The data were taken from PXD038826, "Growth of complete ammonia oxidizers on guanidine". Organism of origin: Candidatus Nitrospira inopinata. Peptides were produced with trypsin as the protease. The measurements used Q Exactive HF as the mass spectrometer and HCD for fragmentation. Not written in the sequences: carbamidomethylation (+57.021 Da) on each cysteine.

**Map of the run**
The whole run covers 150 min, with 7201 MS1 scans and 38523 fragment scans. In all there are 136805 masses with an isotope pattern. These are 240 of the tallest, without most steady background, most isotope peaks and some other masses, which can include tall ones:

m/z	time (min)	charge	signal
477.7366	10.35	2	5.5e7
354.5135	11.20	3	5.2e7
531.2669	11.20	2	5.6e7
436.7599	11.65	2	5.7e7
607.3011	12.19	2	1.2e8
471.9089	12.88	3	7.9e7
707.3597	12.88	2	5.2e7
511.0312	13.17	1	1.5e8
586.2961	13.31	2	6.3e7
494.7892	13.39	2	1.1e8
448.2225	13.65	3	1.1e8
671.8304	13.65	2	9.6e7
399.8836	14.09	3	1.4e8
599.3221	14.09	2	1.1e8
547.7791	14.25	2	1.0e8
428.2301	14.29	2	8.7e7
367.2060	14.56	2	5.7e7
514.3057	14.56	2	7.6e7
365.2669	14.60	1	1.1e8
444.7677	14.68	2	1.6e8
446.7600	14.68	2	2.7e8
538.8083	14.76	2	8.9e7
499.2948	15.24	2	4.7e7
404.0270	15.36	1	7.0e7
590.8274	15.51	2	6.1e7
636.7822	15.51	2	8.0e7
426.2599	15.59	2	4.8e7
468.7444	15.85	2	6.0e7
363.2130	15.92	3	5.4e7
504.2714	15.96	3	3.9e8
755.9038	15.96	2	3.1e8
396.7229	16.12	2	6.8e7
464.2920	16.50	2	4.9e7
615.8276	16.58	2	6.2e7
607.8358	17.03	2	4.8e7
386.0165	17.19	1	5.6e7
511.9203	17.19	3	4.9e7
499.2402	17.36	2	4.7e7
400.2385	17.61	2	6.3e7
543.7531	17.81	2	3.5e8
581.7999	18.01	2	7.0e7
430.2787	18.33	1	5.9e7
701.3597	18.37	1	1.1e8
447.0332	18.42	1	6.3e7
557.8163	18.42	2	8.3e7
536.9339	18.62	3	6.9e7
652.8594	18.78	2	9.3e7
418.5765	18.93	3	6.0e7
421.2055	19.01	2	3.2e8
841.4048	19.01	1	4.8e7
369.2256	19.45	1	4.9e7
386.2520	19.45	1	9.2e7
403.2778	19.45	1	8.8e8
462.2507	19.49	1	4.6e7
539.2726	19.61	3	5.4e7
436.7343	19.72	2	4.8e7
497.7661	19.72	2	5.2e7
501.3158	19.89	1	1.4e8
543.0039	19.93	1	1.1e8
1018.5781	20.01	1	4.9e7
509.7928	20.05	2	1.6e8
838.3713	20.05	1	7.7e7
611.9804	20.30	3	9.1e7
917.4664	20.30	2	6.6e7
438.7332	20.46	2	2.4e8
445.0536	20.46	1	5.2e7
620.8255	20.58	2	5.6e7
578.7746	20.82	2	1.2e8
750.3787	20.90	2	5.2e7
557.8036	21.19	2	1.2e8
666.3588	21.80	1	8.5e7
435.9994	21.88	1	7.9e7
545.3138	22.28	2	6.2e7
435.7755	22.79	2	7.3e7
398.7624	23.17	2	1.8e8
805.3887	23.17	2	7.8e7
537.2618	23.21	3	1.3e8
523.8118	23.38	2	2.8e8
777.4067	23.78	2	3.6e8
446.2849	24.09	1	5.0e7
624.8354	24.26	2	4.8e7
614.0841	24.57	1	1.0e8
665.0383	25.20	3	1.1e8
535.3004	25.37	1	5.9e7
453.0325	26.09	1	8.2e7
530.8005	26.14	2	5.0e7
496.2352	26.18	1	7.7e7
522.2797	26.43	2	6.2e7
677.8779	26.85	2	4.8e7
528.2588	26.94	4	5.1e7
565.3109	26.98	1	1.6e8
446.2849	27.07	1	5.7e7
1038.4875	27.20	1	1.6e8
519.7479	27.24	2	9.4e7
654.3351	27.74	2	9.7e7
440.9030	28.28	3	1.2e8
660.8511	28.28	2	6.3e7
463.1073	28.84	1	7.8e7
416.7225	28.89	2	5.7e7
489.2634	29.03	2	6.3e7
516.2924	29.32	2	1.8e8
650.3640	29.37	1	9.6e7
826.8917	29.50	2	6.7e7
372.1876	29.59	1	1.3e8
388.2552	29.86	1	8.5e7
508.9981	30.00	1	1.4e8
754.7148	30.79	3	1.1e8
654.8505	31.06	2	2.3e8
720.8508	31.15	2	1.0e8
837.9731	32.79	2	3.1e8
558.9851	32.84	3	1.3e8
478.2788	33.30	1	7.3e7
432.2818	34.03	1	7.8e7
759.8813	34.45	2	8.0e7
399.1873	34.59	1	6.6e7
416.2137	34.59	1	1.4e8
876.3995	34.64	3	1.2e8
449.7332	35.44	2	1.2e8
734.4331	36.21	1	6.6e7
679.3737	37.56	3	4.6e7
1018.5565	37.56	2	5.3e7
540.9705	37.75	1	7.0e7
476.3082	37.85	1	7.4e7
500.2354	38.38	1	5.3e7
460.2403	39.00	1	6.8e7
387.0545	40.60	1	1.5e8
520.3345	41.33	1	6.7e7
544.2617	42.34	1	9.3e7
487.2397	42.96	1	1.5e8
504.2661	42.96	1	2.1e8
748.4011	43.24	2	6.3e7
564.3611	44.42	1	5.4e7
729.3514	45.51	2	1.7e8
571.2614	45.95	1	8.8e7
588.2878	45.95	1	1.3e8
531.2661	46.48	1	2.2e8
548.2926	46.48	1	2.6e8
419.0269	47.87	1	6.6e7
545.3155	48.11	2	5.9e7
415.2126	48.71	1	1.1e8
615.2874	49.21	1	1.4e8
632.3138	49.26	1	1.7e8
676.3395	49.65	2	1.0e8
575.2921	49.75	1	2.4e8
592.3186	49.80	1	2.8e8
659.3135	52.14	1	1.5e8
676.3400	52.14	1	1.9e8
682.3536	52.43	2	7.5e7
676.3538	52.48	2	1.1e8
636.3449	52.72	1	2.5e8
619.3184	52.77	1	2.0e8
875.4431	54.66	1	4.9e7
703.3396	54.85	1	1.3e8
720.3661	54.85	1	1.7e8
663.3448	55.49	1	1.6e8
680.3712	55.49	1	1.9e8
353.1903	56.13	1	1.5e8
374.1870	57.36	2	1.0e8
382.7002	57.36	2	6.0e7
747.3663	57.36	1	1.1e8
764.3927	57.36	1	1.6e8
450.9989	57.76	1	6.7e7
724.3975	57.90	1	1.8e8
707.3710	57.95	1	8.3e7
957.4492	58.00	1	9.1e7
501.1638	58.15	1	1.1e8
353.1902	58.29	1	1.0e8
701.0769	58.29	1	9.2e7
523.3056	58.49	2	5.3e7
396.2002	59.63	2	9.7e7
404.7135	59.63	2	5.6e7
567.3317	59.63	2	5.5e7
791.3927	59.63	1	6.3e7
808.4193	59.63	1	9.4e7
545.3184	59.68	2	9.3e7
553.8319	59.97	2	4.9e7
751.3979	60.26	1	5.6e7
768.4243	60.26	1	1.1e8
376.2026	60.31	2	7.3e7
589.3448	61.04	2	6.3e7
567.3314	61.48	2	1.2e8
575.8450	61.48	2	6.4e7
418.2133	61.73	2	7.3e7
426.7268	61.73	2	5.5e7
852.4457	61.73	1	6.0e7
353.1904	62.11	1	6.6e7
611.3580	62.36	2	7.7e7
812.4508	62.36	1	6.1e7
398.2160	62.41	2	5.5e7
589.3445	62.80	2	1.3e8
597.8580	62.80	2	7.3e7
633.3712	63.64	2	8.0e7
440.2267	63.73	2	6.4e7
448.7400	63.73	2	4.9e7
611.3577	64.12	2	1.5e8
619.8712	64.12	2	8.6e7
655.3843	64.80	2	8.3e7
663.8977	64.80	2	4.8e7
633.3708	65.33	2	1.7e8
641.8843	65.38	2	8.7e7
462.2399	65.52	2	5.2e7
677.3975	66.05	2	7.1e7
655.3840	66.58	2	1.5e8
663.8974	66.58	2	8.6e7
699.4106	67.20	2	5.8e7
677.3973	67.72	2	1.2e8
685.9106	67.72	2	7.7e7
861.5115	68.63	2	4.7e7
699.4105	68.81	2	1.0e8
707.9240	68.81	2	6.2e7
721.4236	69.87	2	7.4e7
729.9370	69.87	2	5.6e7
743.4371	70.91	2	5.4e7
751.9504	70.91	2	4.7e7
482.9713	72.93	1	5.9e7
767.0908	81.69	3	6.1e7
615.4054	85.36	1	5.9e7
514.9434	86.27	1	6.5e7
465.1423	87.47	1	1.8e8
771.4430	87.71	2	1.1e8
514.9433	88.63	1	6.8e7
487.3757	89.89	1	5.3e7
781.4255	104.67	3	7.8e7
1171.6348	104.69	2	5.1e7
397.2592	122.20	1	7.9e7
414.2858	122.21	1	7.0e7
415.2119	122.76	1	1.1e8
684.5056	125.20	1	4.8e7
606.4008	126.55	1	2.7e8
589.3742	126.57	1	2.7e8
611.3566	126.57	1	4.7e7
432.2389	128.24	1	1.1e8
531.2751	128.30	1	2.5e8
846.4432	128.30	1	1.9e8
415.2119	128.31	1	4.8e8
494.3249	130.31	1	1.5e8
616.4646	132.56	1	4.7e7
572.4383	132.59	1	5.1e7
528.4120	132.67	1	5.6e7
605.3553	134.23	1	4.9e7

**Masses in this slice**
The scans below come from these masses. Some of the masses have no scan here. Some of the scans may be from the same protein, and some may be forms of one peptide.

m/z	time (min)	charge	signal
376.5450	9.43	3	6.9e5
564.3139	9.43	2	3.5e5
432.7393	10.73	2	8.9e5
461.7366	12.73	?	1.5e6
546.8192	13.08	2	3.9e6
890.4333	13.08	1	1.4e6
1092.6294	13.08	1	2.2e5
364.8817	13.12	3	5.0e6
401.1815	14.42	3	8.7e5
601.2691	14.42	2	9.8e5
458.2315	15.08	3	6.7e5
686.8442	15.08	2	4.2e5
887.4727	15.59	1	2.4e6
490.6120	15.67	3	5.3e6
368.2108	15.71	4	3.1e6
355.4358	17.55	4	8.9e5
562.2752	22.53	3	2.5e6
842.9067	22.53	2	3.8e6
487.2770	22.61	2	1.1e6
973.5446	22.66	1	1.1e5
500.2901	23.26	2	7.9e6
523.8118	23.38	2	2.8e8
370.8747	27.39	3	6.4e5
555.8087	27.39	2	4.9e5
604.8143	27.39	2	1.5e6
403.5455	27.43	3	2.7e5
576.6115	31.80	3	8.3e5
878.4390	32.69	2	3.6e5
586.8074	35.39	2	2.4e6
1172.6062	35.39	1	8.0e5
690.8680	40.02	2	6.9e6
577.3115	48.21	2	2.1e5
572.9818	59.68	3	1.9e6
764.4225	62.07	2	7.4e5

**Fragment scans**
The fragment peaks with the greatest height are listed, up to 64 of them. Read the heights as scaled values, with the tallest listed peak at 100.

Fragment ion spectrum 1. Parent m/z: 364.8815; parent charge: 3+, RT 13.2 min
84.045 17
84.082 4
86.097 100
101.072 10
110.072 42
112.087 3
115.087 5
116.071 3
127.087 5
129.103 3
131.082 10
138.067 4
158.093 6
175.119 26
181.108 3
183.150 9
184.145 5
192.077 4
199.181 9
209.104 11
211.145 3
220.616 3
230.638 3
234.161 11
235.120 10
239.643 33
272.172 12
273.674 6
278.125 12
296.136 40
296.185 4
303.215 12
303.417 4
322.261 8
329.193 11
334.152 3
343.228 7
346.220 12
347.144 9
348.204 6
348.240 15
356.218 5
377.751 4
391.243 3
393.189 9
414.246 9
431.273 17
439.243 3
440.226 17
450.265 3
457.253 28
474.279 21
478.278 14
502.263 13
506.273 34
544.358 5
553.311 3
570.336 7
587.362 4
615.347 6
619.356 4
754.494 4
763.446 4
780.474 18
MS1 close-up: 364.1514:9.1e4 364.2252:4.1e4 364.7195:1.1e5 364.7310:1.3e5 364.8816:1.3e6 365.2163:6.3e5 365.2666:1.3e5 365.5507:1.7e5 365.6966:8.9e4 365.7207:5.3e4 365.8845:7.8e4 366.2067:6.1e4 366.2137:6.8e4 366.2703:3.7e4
Peptide: SAHPLLQK(+43.01)R
Match probability: 0.90
Peak annotations:
  86.097 Imm-L/I
  110.072 Imm-H
  296.136 b3
  506.273 b5
  457.253 y3-NH3
  175.119 y1
  474.279 y3
  780.474 y6-NH3
  84.045 Imm-Q-NH3
  478.278 a5
  346.220 y2
  278.125 b3-H2O
  209.104 int AH
  329.193 y2-NH3
  101.072 Imm-Q
  131.082 a2
  235.120 int HP
  183.150 int PL-CO
  393.189 b4
  570.336 y4-NH3
  348.204 int HPL
  158.093 y1-NH3
  619.356 b6
  587.362 y4
  211.145 int PL
  181.108 int AH-CO
  112.087 Imm-R-NH3

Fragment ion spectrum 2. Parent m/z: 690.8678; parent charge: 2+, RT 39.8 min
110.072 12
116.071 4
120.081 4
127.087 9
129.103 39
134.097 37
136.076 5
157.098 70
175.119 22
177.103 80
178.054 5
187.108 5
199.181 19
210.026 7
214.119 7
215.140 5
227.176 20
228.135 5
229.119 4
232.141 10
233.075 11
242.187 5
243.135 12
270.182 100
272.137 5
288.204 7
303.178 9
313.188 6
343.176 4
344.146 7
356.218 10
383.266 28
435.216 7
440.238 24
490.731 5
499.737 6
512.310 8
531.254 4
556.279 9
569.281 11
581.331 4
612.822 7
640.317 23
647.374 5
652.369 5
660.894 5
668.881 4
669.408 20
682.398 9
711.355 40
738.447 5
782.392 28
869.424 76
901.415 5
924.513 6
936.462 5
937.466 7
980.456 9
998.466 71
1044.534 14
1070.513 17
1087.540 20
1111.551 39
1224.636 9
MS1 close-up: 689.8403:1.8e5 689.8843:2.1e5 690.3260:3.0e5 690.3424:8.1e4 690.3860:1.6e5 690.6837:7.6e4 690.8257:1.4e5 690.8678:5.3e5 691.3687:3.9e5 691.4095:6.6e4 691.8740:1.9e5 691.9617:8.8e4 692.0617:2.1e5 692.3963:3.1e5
Peptide: (+43.01)-ILLESAAAEHGAR
Match probability: 0.85
Peak annotations:
  270.182 b2
  869.424 y9
  998.466 y10
  157.098 b1
  711.355 y7
  1111.551 y11
  129.103 a1
  782.392 y8
  383.266 b3
  440.238 y4
  640.317 y6
  175.119 y1
  227.176 int LL
  199.181 int LL-CO
  243.135 int LE
  110.072 Imm-H
  569.281 y5
  356.218 int LLE
  1224.636 y12
  556.279 y11++
  303.178 y3
  980.456 y10-H2O
  512.310 b4
  214.119 int AAA
  612.822 y12++
  435.216 y9++
  499.737 y10++
  490.731 y10-H2O++
  652.369 b6-H2O
  215.140 int LE-CO
  242.187 a2
  581.331 b5-H2O

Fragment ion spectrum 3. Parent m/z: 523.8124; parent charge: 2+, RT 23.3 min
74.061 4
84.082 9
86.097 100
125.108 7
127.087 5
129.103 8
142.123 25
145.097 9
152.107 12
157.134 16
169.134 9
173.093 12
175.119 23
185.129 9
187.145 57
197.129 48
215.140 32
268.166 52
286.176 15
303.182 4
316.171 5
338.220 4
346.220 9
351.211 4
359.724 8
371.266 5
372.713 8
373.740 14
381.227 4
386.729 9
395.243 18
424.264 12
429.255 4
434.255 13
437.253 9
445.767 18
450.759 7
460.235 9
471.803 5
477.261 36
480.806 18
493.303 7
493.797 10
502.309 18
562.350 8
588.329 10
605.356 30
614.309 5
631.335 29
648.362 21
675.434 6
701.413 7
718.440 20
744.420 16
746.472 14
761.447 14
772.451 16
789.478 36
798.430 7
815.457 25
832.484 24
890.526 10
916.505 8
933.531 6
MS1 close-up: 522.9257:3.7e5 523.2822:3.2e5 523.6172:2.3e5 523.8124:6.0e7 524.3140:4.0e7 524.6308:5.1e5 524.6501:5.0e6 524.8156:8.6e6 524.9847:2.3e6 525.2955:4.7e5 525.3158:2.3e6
Peptide: not identified

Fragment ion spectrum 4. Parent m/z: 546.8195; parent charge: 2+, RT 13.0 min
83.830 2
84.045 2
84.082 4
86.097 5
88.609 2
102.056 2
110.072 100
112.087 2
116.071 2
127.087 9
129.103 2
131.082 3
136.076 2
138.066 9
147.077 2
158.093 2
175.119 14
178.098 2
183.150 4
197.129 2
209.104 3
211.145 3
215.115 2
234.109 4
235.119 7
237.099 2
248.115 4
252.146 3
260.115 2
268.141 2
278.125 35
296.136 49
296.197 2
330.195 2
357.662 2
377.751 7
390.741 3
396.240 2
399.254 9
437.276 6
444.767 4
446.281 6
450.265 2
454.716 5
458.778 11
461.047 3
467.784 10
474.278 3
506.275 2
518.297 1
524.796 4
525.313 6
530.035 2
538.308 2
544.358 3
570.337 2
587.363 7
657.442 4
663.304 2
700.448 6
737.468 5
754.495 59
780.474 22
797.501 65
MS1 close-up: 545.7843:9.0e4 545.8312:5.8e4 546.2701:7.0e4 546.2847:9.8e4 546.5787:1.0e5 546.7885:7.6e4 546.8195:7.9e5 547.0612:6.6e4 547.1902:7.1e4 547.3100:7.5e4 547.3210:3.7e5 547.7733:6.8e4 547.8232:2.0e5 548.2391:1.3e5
The same neutral mass as scan 1, in a different charge state and at about the same time. The peaks in common include that scan's b3, b5, y1, y3 and y4.
Peptide: SAHPLLQK(+43.01)R
Match probability: 0.90
Peak annotations:
  110.072 Imm-H
  797.501 y6
  296.136 b3
  278.125 b3-H2O
  780.474 y6-NH3
  175.119 y1
  467.784 y7++
  399.254 y6++
  587.363 y4
  235.119 int HP
  700.448 y5
  86.097 Imm-L/I
  183.150 int PL-CO
  211.145 int PL
  131.082 a2
  209.104 int AH
  474.278 y3
  390.741 y6-NH3++
  84.045 Imm-Q-NH3
  112.087 Imm-R-NH3
  158.093 y1-NH3
  268.141 a3
  538.308 precursor-NH3++
  570.337 y4-NH3
  506.275 b5

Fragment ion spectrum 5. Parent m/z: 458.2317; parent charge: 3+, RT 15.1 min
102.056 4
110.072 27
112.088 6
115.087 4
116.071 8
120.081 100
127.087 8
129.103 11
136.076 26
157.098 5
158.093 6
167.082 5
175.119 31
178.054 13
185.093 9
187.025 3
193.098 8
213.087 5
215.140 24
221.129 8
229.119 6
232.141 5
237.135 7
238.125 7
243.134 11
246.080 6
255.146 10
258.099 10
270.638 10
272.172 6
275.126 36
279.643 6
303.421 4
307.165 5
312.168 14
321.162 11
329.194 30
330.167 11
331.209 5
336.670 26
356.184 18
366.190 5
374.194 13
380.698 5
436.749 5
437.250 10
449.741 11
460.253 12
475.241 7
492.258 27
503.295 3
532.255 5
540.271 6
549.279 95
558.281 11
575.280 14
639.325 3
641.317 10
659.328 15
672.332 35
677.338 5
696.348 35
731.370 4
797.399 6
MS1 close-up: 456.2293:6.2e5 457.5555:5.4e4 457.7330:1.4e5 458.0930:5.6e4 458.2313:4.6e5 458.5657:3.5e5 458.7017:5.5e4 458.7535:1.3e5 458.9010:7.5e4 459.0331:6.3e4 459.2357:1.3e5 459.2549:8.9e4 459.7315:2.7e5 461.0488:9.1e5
Peptide: HHVTTTFGYGPR
Match probability: 0.99
Peak annotations:
  120.081 Imm-F
  549.279 y5
  275.126 b2
  696.348 y6
  175.119 y1
  329.194 y3
  110.072 Imm-H
  492.258 y4
  136.076 Imm-Y
  356.184 b3-H2O
  659.328 b6-H2O
  312.168 y3-NH3
  374.194 b3
  330.167 b6-H2O++
  558.281 b5-H2O
  255.146 y2-NH3
  475.241 b4
  237.135 int HV
  238.125 b4++
  229.119 b4-H2O++
  797.399 y7
  272.172 y2
  112.088 Imm-R-NH3
  158.093 y1-NH3
  279.643 b5-H2O++
  677.338 b6
  532.255 y5-NH3

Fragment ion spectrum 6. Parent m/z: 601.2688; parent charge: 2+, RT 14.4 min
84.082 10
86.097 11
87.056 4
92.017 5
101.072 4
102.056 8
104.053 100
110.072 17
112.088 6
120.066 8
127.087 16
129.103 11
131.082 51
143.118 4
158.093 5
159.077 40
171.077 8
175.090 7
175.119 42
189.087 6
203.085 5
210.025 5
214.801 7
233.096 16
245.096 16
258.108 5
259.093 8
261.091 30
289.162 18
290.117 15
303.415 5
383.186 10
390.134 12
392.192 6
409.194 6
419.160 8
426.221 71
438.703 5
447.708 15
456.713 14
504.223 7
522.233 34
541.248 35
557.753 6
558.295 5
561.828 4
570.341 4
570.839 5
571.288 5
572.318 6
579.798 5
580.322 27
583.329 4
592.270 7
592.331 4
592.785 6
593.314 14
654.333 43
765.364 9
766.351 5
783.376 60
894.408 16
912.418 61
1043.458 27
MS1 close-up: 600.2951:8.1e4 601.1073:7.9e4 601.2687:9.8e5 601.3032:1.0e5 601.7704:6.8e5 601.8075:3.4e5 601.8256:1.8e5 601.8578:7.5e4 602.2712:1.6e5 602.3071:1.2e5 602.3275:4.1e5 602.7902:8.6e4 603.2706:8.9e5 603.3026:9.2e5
Peptide: SAMEELDHNR
Match probability: 0.99
Peak annotations:
  104.053 Imm-M
  426.221 y3
  912.418 y7
  783.376 y6
  131.082 a2
  654.333 y5
  175.119 y1
  159.077 b2
  541.248 y4
  522.233 y8++
  261.091 int ME
  1043.458 y8
  289.162 y2
  110.072 Imm-H
  233.096 int ME-CO
  894.408 y7-H2O
  290.117 b3
  447.708 y7-H2O++
  456.713 y7++
  390.134 int MEE
  86.097 Imm-L/I
  383.186 y6-H2O++
  765.364 y6-H2O
  259.093 int EE
  102.056 Imm-E
  419.160 b4
  175.090 int AM-CO
  392.192 y6++
  112.088 Imm-R-NH3
  557.753 y9++
  409.194 y3-NH3
  158.093 y1-NH3
  203.085 int AM
  766.351 y6-NH3
  87.056 Imm-N

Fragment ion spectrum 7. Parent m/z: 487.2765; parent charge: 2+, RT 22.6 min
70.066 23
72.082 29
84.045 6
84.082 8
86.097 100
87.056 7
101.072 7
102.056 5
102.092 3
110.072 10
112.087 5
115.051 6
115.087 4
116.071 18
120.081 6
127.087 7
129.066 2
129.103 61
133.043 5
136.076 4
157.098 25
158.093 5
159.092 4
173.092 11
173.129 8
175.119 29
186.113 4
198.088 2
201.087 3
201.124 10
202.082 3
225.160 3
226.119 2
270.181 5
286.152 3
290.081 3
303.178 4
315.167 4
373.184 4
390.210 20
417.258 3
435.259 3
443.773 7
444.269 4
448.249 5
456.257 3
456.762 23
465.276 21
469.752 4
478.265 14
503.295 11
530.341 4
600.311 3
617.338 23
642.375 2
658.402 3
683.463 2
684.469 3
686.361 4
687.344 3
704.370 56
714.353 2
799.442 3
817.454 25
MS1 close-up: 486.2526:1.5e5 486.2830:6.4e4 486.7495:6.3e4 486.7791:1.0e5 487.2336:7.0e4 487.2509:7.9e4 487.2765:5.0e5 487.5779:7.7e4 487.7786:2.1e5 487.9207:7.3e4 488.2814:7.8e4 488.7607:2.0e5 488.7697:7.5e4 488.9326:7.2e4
Peptide: GVLSNLSQR
Match probability: 0.99
Peak annotations:
  86.097 Imm-L/I
  129.103 a2
  704.370 y6
  175.119 y1
  72.082 Imm-V
  817.454 y7
  157.098 b2
  617.338 y5
  390.210 y3
  478.265 precursor-H2O++
  503.295 y4
  201.124 int LS
  173.129 int LS-CO
  101.072 Imm-Q
  87.056 Imm-N
  84.045 Imm-Q-NH3
  270.181 b3
  112.087 Imm-R-NH3
  158.093 y1-NH3
  315.167 int LSN
  373.184 y3-NH3
  303.178 y2
  686.361 y6-H2O
  687.344 y6-NH3
  202.082 int SN
  600.311 y5-NH3
  286.152 y2-NH3

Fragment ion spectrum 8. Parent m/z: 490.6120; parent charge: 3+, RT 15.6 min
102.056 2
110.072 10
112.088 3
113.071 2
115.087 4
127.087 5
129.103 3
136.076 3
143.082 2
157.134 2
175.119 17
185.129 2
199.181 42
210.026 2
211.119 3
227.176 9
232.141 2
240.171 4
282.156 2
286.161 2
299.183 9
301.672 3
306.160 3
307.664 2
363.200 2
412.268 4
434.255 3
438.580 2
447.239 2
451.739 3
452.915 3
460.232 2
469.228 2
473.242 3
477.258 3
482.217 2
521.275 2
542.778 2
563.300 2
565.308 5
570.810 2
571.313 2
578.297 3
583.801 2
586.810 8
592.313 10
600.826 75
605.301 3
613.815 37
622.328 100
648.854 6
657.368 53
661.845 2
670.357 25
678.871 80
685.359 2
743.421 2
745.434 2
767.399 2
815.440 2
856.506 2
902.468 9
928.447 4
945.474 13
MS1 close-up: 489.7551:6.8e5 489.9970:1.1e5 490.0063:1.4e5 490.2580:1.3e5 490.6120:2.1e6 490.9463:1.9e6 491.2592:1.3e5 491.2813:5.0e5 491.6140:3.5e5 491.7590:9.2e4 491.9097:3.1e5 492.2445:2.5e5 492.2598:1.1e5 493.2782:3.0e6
Peptide: ILAARPYAHK(+43.01)MR
Match probability: 0.80
Peak annotations:
  622.328 y10++
  678.871 y11++
  199.181 a2
  613.815 y10-NH3++
  670.357 y11-NH3++
  175.119 y1
  945.474 y7
  110.072 Imm-H
  227.176 b2
  299.183 int AAR
  586.810 y9++
  115.087 int AA-CO
  928.447 y7-NH3
  412.268 int LAAR
  578.297 y9-NH3++
  306.160 y2
  112.088 Imm-R-NH3
  136.076 Imm-Y
  473.242 y7++
  477.258 y3
  452.915 y11+++
  185.129 int LA
  460.232 y3-NH3
  542.778 y8-NH3++
  143.082 int AA
  856.506 b8
  307.664 y4++
  157.134 int LA-CO
  685.359 y5

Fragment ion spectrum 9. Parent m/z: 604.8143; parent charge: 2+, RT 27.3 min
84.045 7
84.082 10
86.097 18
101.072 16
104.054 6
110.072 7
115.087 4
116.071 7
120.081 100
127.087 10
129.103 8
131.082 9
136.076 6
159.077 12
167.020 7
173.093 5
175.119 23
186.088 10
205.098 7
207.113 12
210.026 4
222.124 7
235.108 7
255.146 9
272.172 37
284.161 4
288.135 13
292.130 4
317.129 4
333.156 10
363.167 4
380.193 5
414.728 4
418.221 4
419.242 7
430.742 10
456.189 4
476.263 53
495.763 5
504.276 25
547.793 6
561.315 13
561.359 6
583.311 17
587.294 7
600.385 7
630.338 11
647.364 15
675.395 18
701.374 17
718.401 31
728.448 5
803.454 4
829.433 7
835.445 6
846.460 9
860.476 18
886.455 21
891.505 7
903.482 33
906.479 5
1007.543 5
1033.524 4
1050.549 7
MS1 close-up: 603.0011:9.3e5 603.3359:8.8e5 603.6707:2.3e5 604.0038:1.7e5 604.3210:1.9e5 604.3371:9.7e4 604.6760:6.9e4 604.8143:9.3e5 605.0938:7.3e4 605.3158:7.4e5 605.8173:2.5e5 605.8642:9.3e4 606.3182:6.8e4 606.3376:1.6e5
Peptide: ASFGQAK(+43.01)GFPR
Match probability: 0.90
Peak annotations:
  120.081 Imm-F
  476.263 y4
  272.172 y2
  903.482 y8
  718.401 y6
  175.119 y1
  886.455 y8-NH3
  701.374 y6-NH3
  101.072 Imm-Q
  647.364 y5
  288.135 b3-H2O
  207.113 int SF-CO
  159.077 b2
  630.338 y5-NH3
  333.156 int FGQ
  186.088 int GQ
  131.082 a2
  846.460 y7
  255.146 y2-NH3
  205.098 int FG
  235.108 int SF
  419.242 y3
  84.045 Imm-Q-NH3
  829.433 y7-NH3
  1050.549 y9
  363.167 b4
  292.130 int SFG
  1033.524 y9-NH3

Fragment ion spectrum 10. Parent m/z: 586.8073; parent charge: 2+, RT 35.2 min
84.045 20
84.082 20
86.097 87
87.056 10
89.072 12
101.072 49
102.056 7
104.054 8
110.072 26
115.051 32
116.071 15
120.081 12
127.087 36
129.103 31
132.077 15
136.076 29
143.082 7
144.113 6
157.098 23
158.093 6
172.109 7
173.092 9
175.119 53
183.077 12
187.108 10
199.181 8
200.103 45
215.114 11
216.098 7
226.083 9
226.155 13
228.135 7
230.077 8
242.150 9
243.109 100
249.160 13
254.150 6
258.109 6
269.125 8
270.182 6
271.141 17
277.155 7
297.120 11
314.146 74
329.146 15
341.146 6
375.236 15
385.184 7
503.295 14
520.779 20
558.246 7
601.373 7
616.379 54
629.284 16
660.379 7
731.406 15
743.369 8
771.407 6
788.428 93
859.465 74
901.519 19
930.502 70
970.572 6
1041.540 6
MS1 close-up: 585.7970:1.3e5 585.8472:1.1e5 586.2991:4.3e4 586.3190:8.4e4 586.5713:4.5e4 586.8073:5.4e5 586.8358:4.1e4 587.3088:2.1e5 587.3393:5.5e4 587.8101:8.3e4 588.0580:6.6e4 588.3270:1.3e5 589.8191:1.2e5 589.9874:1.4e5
Peptide: (+43.01)-AQAAGDLQSLR
Match probability: 0.85
Peak annotations:
  243.109 b2
  788.428 y7
  86.097 Imm-L/I
  314.146 b3
  859.465 y8
  930.502 y9
  616.379 y5
  175.119 y1
  101.072 Imm-Q
  200.103 int QA
  115.051 b1
  84.045 Imm-Q-NH3
  520.779 y10-H2O++
  271.141 int QAA
  375.236 y3
  731.406 y6
  503.295 y4
  297.120 b3-NH3
  215.114 a2
  87.056 a1
  242.150 int LQ
  226.083 b2-NH3
  172.109 int QA-CO
  143.082 int AA
  216.098 int QS
  385.184 b4
  158.093 y1-NH3
  771.407 y7-NH3
  1041.540 y10-NH3

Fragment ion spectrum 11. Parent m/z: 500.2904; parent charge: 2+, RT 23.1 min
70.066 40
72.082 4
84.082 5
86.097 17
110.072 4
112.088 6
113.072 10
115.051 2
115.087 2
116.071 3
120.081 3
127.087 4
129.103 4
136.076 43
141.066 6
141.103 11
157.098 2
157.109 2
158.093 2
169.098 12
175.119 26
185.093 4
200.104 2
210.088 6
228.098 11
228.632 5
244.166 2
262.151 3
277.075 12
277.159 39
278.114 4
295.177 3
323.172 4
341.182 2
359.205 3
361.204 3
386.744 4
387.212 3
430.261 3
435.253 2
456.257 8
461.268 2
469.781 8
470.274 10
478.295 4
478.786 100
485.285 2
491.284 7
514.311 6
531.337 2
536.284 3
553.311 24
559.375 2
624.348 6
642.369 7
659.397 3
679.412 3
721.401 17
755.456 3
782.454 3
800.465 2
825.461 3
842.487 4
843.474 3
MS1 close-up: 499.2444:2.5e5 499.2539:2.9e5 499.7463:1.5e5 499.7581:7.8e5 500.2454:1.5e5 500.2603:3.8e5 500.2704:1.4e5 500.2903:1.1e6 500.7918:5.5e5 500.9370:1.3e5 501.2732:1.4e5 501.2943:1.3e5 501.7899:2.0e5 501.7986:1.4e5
Peptide: (+43.01)-PSLQSLRR
Match probability: 0.85
Peak annotations:
  70.066 Imm-P
  175.119 y1
  86.097 Imm-L/I
  228.098 b2
  113.072 a1
  491.284 precursor-H2O++
  642.369 y5-NH3
  112.088 Imm-R-NH3
  514.311 y4-NH3
  141.066 b1
  210.088 b2-H2O
  323.172 b3-H2O
  842.487 y7-NH3
  386.744 y6++
  659.397 y5
  755.456 y6-NH3
  430.261 y7++
  825.461 b7
  531.337 y4
  158.093 y1-NH3
  485.285 int QSLR
  341.182 b3
  200.104 a2
  157.109 y1-H2O

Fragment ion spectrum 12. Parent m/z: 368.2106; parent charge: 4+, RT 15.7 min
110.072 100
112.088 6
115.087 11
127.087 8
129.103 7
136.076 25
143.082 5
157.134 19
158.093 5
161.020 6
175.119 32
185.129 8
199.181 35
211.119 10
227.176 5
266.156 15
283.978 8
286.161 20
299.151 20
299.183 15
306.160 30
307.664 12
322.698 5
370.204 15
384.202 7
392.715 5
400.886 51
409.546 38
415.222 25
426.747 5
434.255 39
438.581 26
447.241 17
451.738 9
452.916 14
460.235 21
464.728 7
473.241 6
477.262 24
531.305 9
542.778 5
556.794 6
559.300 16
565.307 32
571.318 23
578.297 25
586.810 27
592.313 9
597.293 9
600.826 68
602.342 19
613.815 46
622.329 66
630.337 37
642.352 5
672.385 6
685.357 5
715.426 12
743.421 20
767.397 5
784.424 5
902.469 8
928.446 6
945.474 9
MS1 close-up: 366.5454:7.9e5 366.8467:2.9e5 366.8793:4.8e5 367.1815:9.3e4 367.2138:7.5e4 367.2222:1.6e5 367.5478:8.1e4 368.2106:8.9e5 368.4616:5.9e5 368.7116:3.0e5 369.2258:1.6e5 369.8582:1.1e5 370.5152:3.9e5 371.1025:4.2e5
Peptide: ILAARPYAHK(+43.01)MR
Match probability: 0.75
Peak annotations:
  110.072 Imm-H
  622.329 y10++
  613.815 y10-NH3++
  199.181 a2
  175.119 y1
  306.160 y2
  586.810 y9++
  136.076 Imm-Y
  415.222 y10+++
  578.297 y9-NH3++
  477.262 y3
  460.235 y3-NH3
  299.151 y4-NH3++
  157.134 int LA-CO
  299.183 int AAR
  452.916 y11+++
  307.664 y4++
  115.087 int AA-CO
  945.474 y7
  597.293 y4-NH3
  185.129 int LA
  464.728 y7-NH3++
  473.241 y7++
  112.088 Imm-R-NH3
  928.446 y7-NH3
  542.778 y8-NH3++
  227.176 b2
  685.357 y5
  143.082 int AA
  158.093 y1-NH3

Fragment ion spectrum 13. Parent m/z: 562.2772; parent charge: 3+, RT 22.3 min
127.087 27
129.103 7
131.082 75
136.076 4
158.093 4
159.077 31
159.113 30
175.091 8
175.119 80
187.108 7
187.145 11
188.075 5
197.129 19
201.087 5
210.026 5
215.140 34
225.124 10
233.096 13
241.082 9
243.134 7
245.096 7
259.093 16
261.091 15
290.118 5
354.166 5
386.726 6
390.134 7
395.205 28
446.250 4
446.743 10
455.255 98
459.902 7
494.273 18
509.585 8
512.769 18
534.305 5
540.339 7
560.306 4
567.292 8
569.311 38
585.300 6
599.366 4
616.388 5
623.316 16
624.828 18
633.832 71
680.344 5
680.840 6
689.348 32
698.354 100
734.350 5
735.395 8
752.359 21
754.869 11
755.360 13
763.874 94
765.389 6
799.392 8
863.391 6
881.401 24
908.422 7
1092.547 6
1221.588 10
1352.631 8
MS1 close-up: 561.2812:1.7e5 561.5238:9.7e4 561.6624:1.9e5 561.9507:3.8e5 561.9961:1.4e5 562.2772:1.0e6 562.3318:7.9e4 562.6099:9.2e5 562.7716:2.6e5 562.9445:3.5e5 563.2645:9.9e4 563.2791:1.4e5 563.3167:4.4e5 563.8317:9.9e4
Compared with scan 6, this peptide measures about 483.29 Da heavier. The peaks in common include that scan's b2, b3 and y1. Shifted by that mass, divided by the ion's charge: that scan's y6++ to 633.832 (y10++ here), y7++ to 698.354 (y11++ here), y8++ to 763.874 (y12++ here), y9++ to 799.392 (y13++ here).
Peptide: SAMEELDHNRIVDR
Match probability: 0.99
Peak annotations:
  698.354 y11++
  455.255 y7++
  763.874 y12++
  175.119 y1
  131.082 a2
  633.832 y10++
  569.311 y9++
  215.140 int EL-CO
  689.348 y11-H2O++
  159.077 b2
  624.828 y10-H2O++
  512.769 y8++
  259.093 int EE
  261.091 int ME
  233.096 int ME-CO
  755.360 y12-NH3++
  754.869 y12-H2O++
  446.743 y7-NH3++
  225.124 int EL-H2O
  241.082 int EE-H2O
  799.392 y13++
  509.585 y12+++
  390.134 int MEE
  243.134 int EL
  386.726 y6++
  290.118 b3
  158.093 y1-NH3
  560.306 y9-H2O++
  446.250 y7-H2O++

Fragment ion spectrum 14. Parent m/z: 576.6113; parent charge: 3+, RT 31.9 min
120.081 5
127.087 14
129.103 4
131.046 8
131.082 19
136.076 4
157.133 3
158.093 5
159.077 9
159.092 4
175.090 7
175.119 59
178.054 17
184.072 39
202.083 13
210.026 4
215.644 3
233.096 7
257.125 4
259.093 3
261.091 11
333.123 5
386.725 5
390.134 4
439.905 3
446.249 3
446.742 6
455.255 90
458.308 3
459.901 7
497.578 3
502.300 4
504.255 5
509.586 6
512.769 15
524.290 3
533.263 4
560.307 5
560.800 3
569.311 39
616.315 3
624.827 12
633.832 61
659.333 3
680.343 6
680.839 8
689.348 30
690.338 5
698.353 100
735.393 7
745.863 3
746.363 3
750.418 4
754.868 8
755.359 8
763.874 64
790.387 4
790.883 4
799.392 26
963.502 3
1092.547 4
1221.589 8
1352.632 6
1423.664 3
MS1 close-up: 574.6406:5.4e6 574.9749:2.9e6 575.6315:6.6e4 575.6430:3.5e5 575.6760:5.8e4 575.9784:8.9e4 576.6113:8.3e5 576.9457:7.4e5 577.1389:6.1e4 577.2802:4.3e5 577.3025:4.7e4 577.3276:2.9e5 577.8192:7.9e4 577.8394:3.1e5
Compared with scan 13, the neutral mass is about 43.00 Da heavier. Recurring here: that scan's y7++, y8++, y9++, y10++, y11++, y12++, y12+++ and y13++. Moved by the same mass: scan 13's b2 to 202.083, b3 to 333.123.
Peptide: (+43.01)-SAMEELDHNRIVDR
Match probability: 0.90
Peak annotations:
  698.353 y11++
  455.255 y7++
  763.874 y12++
  633.832 y10++
  175.119 y1
  184.072 b2-H2O
  569.311 y9++
  689.348 y11-H2O++
  799.392 y13++
  512.769 y8++
  202.083 b2
  624.827 y10-H2O++
  261.091 int ME
  755.359 y12-NH3++
  131.046 b1
  754.868 y12-H2O++
  233.096 int ME-CO
  446.742 y7-NH3++
  509.586 y12+++
  560.307 y9-H2O++
  386.725 y6++
  333.123 b3
  504.255 y8-NH3++
  158.093 y1-NH3
  502.300 y4
  790.883 y13-NH3++
  390.134 int MEE
  790.387 y13-H2O++
  533.263 y13+++
  259.093 int EE
  560.800 y9-NH3++
  446.249 y7-H2O++

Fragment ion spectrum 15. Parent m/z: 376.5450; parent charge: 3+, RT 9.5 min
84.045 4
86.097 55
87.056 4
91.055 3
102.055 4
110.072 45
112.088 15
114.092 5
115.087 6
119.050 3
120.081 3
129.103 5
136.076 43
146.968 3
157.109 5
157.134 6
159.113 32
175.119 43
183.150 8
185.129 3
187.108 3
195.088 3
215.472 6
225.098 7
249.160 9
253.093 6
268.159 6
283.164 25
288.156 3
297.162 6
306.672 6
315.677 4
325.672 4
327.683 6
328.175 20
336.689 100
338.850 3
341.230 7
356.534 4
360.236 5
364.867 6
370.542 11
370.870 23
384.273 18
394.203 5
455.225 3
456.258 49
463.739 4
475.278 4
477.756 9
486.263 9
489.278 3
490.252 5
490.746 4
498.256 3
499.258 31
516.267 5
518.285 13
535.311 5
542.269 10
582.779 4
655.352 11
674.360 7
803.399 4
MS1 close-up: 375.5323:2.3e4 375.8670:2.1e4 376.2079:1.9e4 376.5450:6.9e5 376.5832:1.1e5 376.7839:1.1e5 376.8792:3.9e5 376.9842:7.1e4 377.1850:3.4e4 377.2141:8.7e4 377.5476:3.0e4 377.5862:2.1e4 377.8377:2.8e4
Peptide: LARDHGFRR
Match probability: 0.99
Peak annotations:
  336.689 y5++
  86.097 Imm-L/I
  456.258 b4
  110.072 Imm-H
  175.119 y1
  499.258 y8-NH3++
  370.870 precursor-NH3+++
  328.175 y5-NH3++
  112.088 Imm-R-NH3
  518.285 y4-NH3
  370.542 precursor-H2O+++
  341.230 b3
  225.098 int DH-CO
  253.093 int DH
  157.134 a2
  268.159 y4++
  297.162 b5++
  394.203 y6++
  535.311 y4
  157.109 y1-H2O
  463.739 y7-NH3++
  325.672 b6++
  338.850 y8+++
  288.156 b5-H2O++
  195.088 int HG
  120.081 Imm-F
  185.129 b2
  498.256 int HGFR

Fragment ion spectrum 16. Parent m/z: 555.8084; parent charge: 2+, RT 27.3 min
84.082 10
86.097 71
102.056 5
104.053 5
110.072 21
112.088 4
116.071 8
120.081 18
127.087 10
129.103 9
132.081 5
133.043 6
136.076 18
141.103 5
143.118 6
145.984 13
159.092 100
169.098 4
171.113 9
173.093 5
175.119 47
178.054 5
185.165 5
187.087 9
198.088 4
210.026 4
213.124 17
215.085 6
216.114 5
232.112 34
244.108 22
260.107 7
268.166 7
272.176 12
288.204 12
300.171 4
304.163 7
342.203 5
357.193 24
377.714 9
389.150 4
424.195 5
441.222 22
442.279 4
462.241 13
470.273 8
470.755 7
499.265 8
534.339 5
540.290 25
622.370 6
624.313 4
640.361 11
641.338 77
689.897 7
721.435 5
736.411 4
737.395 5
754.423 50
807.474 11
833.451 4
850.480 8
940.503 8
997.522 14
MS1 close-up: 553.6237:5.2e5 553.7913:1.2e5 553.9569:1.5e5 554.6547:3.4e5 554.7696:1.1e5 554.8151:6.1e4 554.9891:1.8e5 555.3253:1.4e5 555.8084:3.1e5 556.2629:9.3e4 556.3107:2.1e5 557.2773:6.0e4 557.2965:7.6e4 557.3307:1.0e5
Peptide: LGWLTVHER
Match probability: 0.99
Peak annotations:
  159.092 Imm-W
  641.338 y5
  86.097 Imm-L/I
  754.423 y6
  175.119 y1
  540.290 y4
  357.193 b3
  244.108 int GW
  441.222 y3
  110.072 Imm-H
  997.522 y8
  462.241 y7-NH3++
  272.176 int WL-CO
  377.714 y6++
  171.113 b2
  499.265 y8++
  470.273 b4
  940.503 y7
  304.163 y2
  470.755 y7++
  143.118 a2
  424.195 y3-NH3
  216.114 int GW-CO
  102.056 Imm-E
  737.395 y6-NH3
  442.279 a4
  736.411 y6-H2O
  112.088 Imm-R-NH3
  624.313 y5-NH3
  300.171 int WL

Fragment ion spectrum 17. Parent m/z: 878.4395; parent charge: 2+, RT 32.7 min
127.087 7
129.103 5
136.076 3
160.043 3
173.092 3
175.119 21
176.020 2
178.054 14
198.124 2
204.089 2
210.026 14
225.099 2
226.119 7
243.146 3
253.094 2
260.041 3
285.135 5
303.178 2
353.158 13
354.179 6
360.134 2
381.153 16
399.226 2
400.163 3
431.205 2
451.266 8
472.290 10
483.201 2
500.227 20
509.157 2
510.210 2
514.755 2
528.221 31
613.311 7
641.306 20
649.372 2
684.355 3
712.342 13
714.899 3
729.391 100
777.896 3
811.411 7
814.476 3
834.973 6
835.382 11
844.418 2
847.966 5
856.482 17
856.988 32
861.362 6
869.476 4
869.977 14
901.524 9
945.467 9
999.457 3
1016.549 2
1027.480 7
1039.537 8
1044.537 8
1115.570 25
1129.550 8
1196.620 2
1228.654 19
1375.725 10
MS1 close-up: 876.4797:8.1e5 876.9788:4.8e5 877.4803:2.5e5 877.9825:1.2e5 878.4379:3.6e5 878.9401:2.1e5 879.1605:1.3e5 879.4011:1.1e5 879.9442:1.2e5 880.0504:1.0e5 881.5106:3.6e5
Peptide: AGDHFIAVTDPGTGLER
Match probability: 0.99
Peak annotations:
  729.391 y7
  528.221 b5
  1115.570 y11
  175.119 y1
  641.306 b6
  500.227 a5
  1228.654 y12
  381.153 b4
  712.342 b7
  353.158 a4
  1375.725 y13
  945.467 y9
  1044.537 y10
  811.411 b8
  1027.480 b10
  613.311 a6
  285.135 int HF
  400.163 int DHF
  844.418 y8
  253.094 int DH
  225.099 int DH-CO
  510.210 b5-H2O

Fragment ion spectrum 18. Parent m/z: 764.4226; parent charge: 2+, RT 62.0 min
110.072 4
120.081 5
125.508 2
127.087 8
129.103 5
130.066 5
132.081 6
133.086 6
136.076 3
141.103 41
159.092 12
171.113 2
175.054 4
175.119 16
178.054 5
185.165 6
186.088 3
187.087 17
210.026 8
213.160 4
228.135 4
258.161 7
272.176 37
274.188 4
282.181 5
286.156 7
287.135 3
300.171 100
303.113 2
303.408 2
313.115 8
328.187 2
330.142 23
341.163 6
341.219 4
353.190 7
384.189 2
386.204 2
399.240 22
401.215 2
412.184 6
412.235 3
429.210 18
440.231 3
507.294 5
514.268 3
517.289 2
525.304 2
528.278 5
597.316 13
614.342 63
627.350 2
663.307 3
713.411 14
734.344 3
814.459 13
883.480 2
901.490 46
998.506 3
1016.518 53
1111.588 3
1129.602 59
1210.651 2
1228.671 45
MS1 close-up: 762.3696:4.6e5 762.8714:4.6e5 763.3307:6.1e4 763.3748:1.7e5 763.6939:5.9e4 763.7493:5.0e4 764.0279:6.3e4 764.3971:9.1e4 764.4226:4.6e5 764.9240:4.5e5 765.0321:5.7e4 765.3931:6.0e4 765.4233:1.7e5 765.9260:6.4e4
Peptide: LWVLDSTVPGWVR
Match probability: 0.99
Peak annotations:
  300.171 b2
  614.342 y5
  1129.602 y10
  1016.518 y9
  901.490 y8
  1228.671 y11
  272.176 a2
  399.240 b3
  175.119 y1
  713.411 y6
  814.459 y7
  597.316 y5-NH3
  159.092 Imm-W
  286.156 int WV
  258.161 int WV-CO
  341.163 int PGW
  185.165 int VL-CO
  213.160 int VL
  274.188 y2
  440.231 int VPGW
  514.268 int WVLD
  1111.588 y10-H2O
  998.506 y9-H2O
  328.187 int VLD
  1210.651 y11-H2O
  517.289 y4
  883.480 y8-H2O
  627.350 b5

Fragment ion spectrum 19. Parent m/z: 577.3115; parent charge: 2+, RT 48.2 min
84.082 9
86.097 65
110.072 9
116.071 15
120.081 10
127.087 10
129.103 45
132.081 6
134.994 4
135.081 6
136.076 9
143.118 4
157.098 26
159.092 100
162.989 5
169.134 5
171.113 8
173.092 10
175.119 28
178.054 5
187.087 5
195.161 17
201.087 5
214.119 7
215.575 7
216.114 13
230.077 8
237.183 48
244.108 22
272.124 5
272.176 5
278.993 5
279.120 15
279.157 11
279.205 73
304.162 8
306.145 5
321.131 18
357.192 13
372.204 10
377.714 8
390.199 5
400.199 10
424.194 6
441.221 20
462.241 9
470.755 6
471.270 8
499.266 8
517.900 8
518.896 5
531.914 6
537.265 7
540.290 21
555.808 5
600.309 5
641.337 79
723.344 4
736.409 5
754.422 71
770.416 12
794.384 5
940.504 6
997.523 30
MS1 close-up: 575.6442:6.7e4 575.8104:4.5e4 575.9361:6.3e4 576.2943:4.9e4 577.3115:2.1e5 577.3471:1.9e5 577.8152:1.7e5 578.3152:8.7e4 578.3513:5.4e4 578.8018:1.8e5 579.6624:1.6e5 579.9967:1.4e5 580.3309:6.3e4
Against scan 16, this peptide measures about 43.01 Da heavier. The peaks in common include scan 16's y4, y5, y6, y6++, y7, y7++, y8 and y8++. Moved by the same mass: scan 16's b2 to 214.119, b3 to 400.199.
Peptide: (+43.01)-LGWLTVHER
Match probability: 0.85
Peak annotations:
  159.092 Imm-W
  641.337 y5
  754.422 y6
  86.097 Imm-L/I
  129.103 a1
  997.523 y8
  175.119 y1
  157.098 b1
  244.108 int GW
  540.290 y4
  441.221 y3
  216.114 int GW-CO
  357.192 int GWL
  372.204 a3
  400.199 b3
  110.072 Imm-H
  462.241 y7-NH3++
  377.714 y6++
  499.266 y8++
  304.162 y2
  214.119 b2
  940.504 y7
  470.755 y7++
  424.194 y3-NH3
  736.409 y6-H2O

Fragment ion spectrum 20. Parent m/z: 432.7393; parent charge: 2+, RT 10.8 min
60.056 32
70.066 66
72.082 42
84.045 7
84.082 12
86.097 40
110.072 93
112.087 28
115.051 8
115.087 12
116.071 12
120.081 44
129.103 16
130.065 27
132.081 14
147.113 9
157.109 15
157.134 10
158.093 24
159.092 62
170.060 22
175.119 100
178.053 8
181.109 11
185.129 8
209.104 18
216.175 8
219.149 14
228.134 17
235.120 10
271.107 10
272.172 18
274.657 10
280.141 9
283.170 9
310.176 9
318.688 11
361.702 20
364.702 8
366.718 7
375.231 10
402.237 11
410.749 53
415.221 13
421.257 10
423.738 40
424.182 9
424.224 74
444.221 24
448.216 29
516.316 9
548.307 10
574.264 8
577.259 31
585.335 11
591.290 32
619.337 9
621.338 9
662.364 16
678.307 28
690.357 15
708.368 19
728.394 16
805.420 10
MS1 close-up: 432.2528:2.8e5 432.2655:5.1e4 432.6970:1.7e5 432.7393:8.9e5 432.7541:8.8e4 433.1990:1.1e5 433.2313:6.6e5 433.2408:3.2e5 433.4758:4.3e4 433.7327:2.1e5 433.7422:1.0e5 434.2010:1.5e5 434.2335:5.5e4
Peptide: RSAEFVR
Match probability: 0.98
Peak annotations:
  175.119 y1
  424.224 precursor-NH3++
  120.081 Imm-F
  72.082 Imm-V
  423.738 precursor-H2O++
  591.290 b5
  112.087 Imm-R-NH3
  444.221 b4
  158.093 y1-NH3
  708.368 y6
  662.364 a6
  157.109 y1-H2O
  690.357 b6
  421.257 y3
  621.338 y5
  574.264 b5-NH3
  84.045 Imm-E-H2O

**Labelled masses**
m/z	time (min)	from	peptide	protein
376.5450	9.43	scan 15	LARDHGFRR	Glucose-6-phosphate isomerase (A0A0S4KQ44)
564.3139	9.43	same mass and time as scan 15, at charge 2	LARDHGFRR	Glucose-6-phosphate isomerase (A0A0S4KQ44)
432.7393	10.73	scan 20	RSAEFVR	atpG
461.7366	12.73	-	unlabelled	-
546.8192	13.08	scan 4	SAHPLLQK(+43.01)R	atpG
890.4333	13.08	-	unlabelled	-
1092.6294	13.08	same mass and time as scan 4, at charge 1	SAHPLLQK(+43.01)R	atpG
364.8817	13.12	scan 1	SAHPLLQK(+43.01)R	atpG
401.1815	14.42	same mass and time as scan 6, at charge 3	SAMEELDHNR	Glucose-6-phosphate isomerase (A0A0S4KQ44)
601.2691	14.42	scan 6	SAMEELDHNR	Glucose-6-phosphate isomerase (A0A0S4KQ44)
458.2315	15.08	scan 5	HHVTTTFGYGPR	Glucose-6-phosphate isomerase (A0A0S4KQ44)
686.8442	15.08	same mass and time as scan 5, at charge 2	HHVTTTFGYGPR	Glucose-6-phosphate isomerase (A0A0S4KQ44)
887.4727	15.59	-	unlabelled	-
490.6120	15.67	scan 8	ILAARPYAHK(+43.01)MR (uncertain)	atpG, if the peptide is right
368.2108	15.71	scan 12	ILAARPYAHK(+43.01)MR (uncertain)	atpG, if the peptide is right
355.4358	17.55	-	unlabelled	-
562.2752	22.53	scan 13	SAMEELDHNRIVDR	Glucose-6-phosphate isomerase (A0A0S4KQ44)
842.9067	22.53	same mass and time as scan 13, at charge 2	SAMEELDHNRIVDR	Glucose-6-phosphate isomerase (A0A0S4KQ44)
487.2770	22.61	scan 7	GVLSNLSQR	atpG
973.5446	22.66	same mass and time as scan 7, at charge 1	GVLSNLSQR	atpG
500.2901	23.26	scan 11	(+43.01)-PSLQSLRR	atpG
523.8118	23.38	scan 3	unlabelled	-
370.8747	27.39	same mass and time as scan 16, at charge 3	LGWLTVHER	Glucose-6-phosphate isomerase (A0A0S4KQ44)
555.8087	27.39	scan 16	LGWLTVHER	Glucose-6-phosphate isomerase (A0A0S4KQ44)
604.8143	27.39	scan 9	ASFGQAK(+43.01)GFPR	Glucose-6-phosphate isomerase (A0A0S4KQ44)
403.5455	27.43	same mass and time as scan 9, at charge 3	ASFGQAK(+43.01)GFPR	Glucose-6-phosphate isomerase (A0A0S4KQ44)
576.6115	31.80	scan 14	(+43.01)-SAMEELDHNRIVDR	Glucose-6-phosphate isomerase (A0A0S4KQ44)
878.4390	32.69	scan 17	AGDHFIAVTDPGTGLER	Glucose-6-phosphate isomerase (A0A0S4KQ44)
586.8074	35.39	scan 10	(+43.01)-AQAAGDLQSLR	Glucose-6-phosphate isomerase (A0A0S4KQ44)
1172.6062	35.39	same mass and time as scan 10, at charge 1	(+43.01)-AQAAGDLQSLR	Glucose-6-phosphate isomerase (A0A0S4KQ44)
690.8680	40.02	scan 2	(+43.01)-ILLESAAAEHGAR	atpG
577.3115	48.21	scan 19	(+43.01)-LGWLTVHER	Glucose-6-phosphate isomerase (A0A0S4KQ44)
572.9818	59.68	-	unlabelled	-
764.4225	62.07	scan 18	LWVLDSTVPGWVR	Glucose-6-phosphate isomerase (A0A0S4KQ44)

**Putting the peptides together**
- Scans 1, 2, 4, 7, 11 and 20: 5 peptides of ATP synthase gamma chain (atpG, A0A0S4KUZ1, Candidatus Nitrospira). These scans cover residues 2-9, 51-59, 63-71, 98-104 and 235-247 of its 292 residues. Scans 8 and 12 may belong here too.
- Scans 5, 6, 9, 10, 13, 14, 15, 16, 17, 18 and 19: 9 peptides of Glucose-6-phosphate isomerase (NITINOP_0912, A0A0S4KQ44, Candidatus Nitrospira). These scans cover residues 19-32, 52-60, 100-123, 167-192, 453-464 and 508-518 of its 569 residues.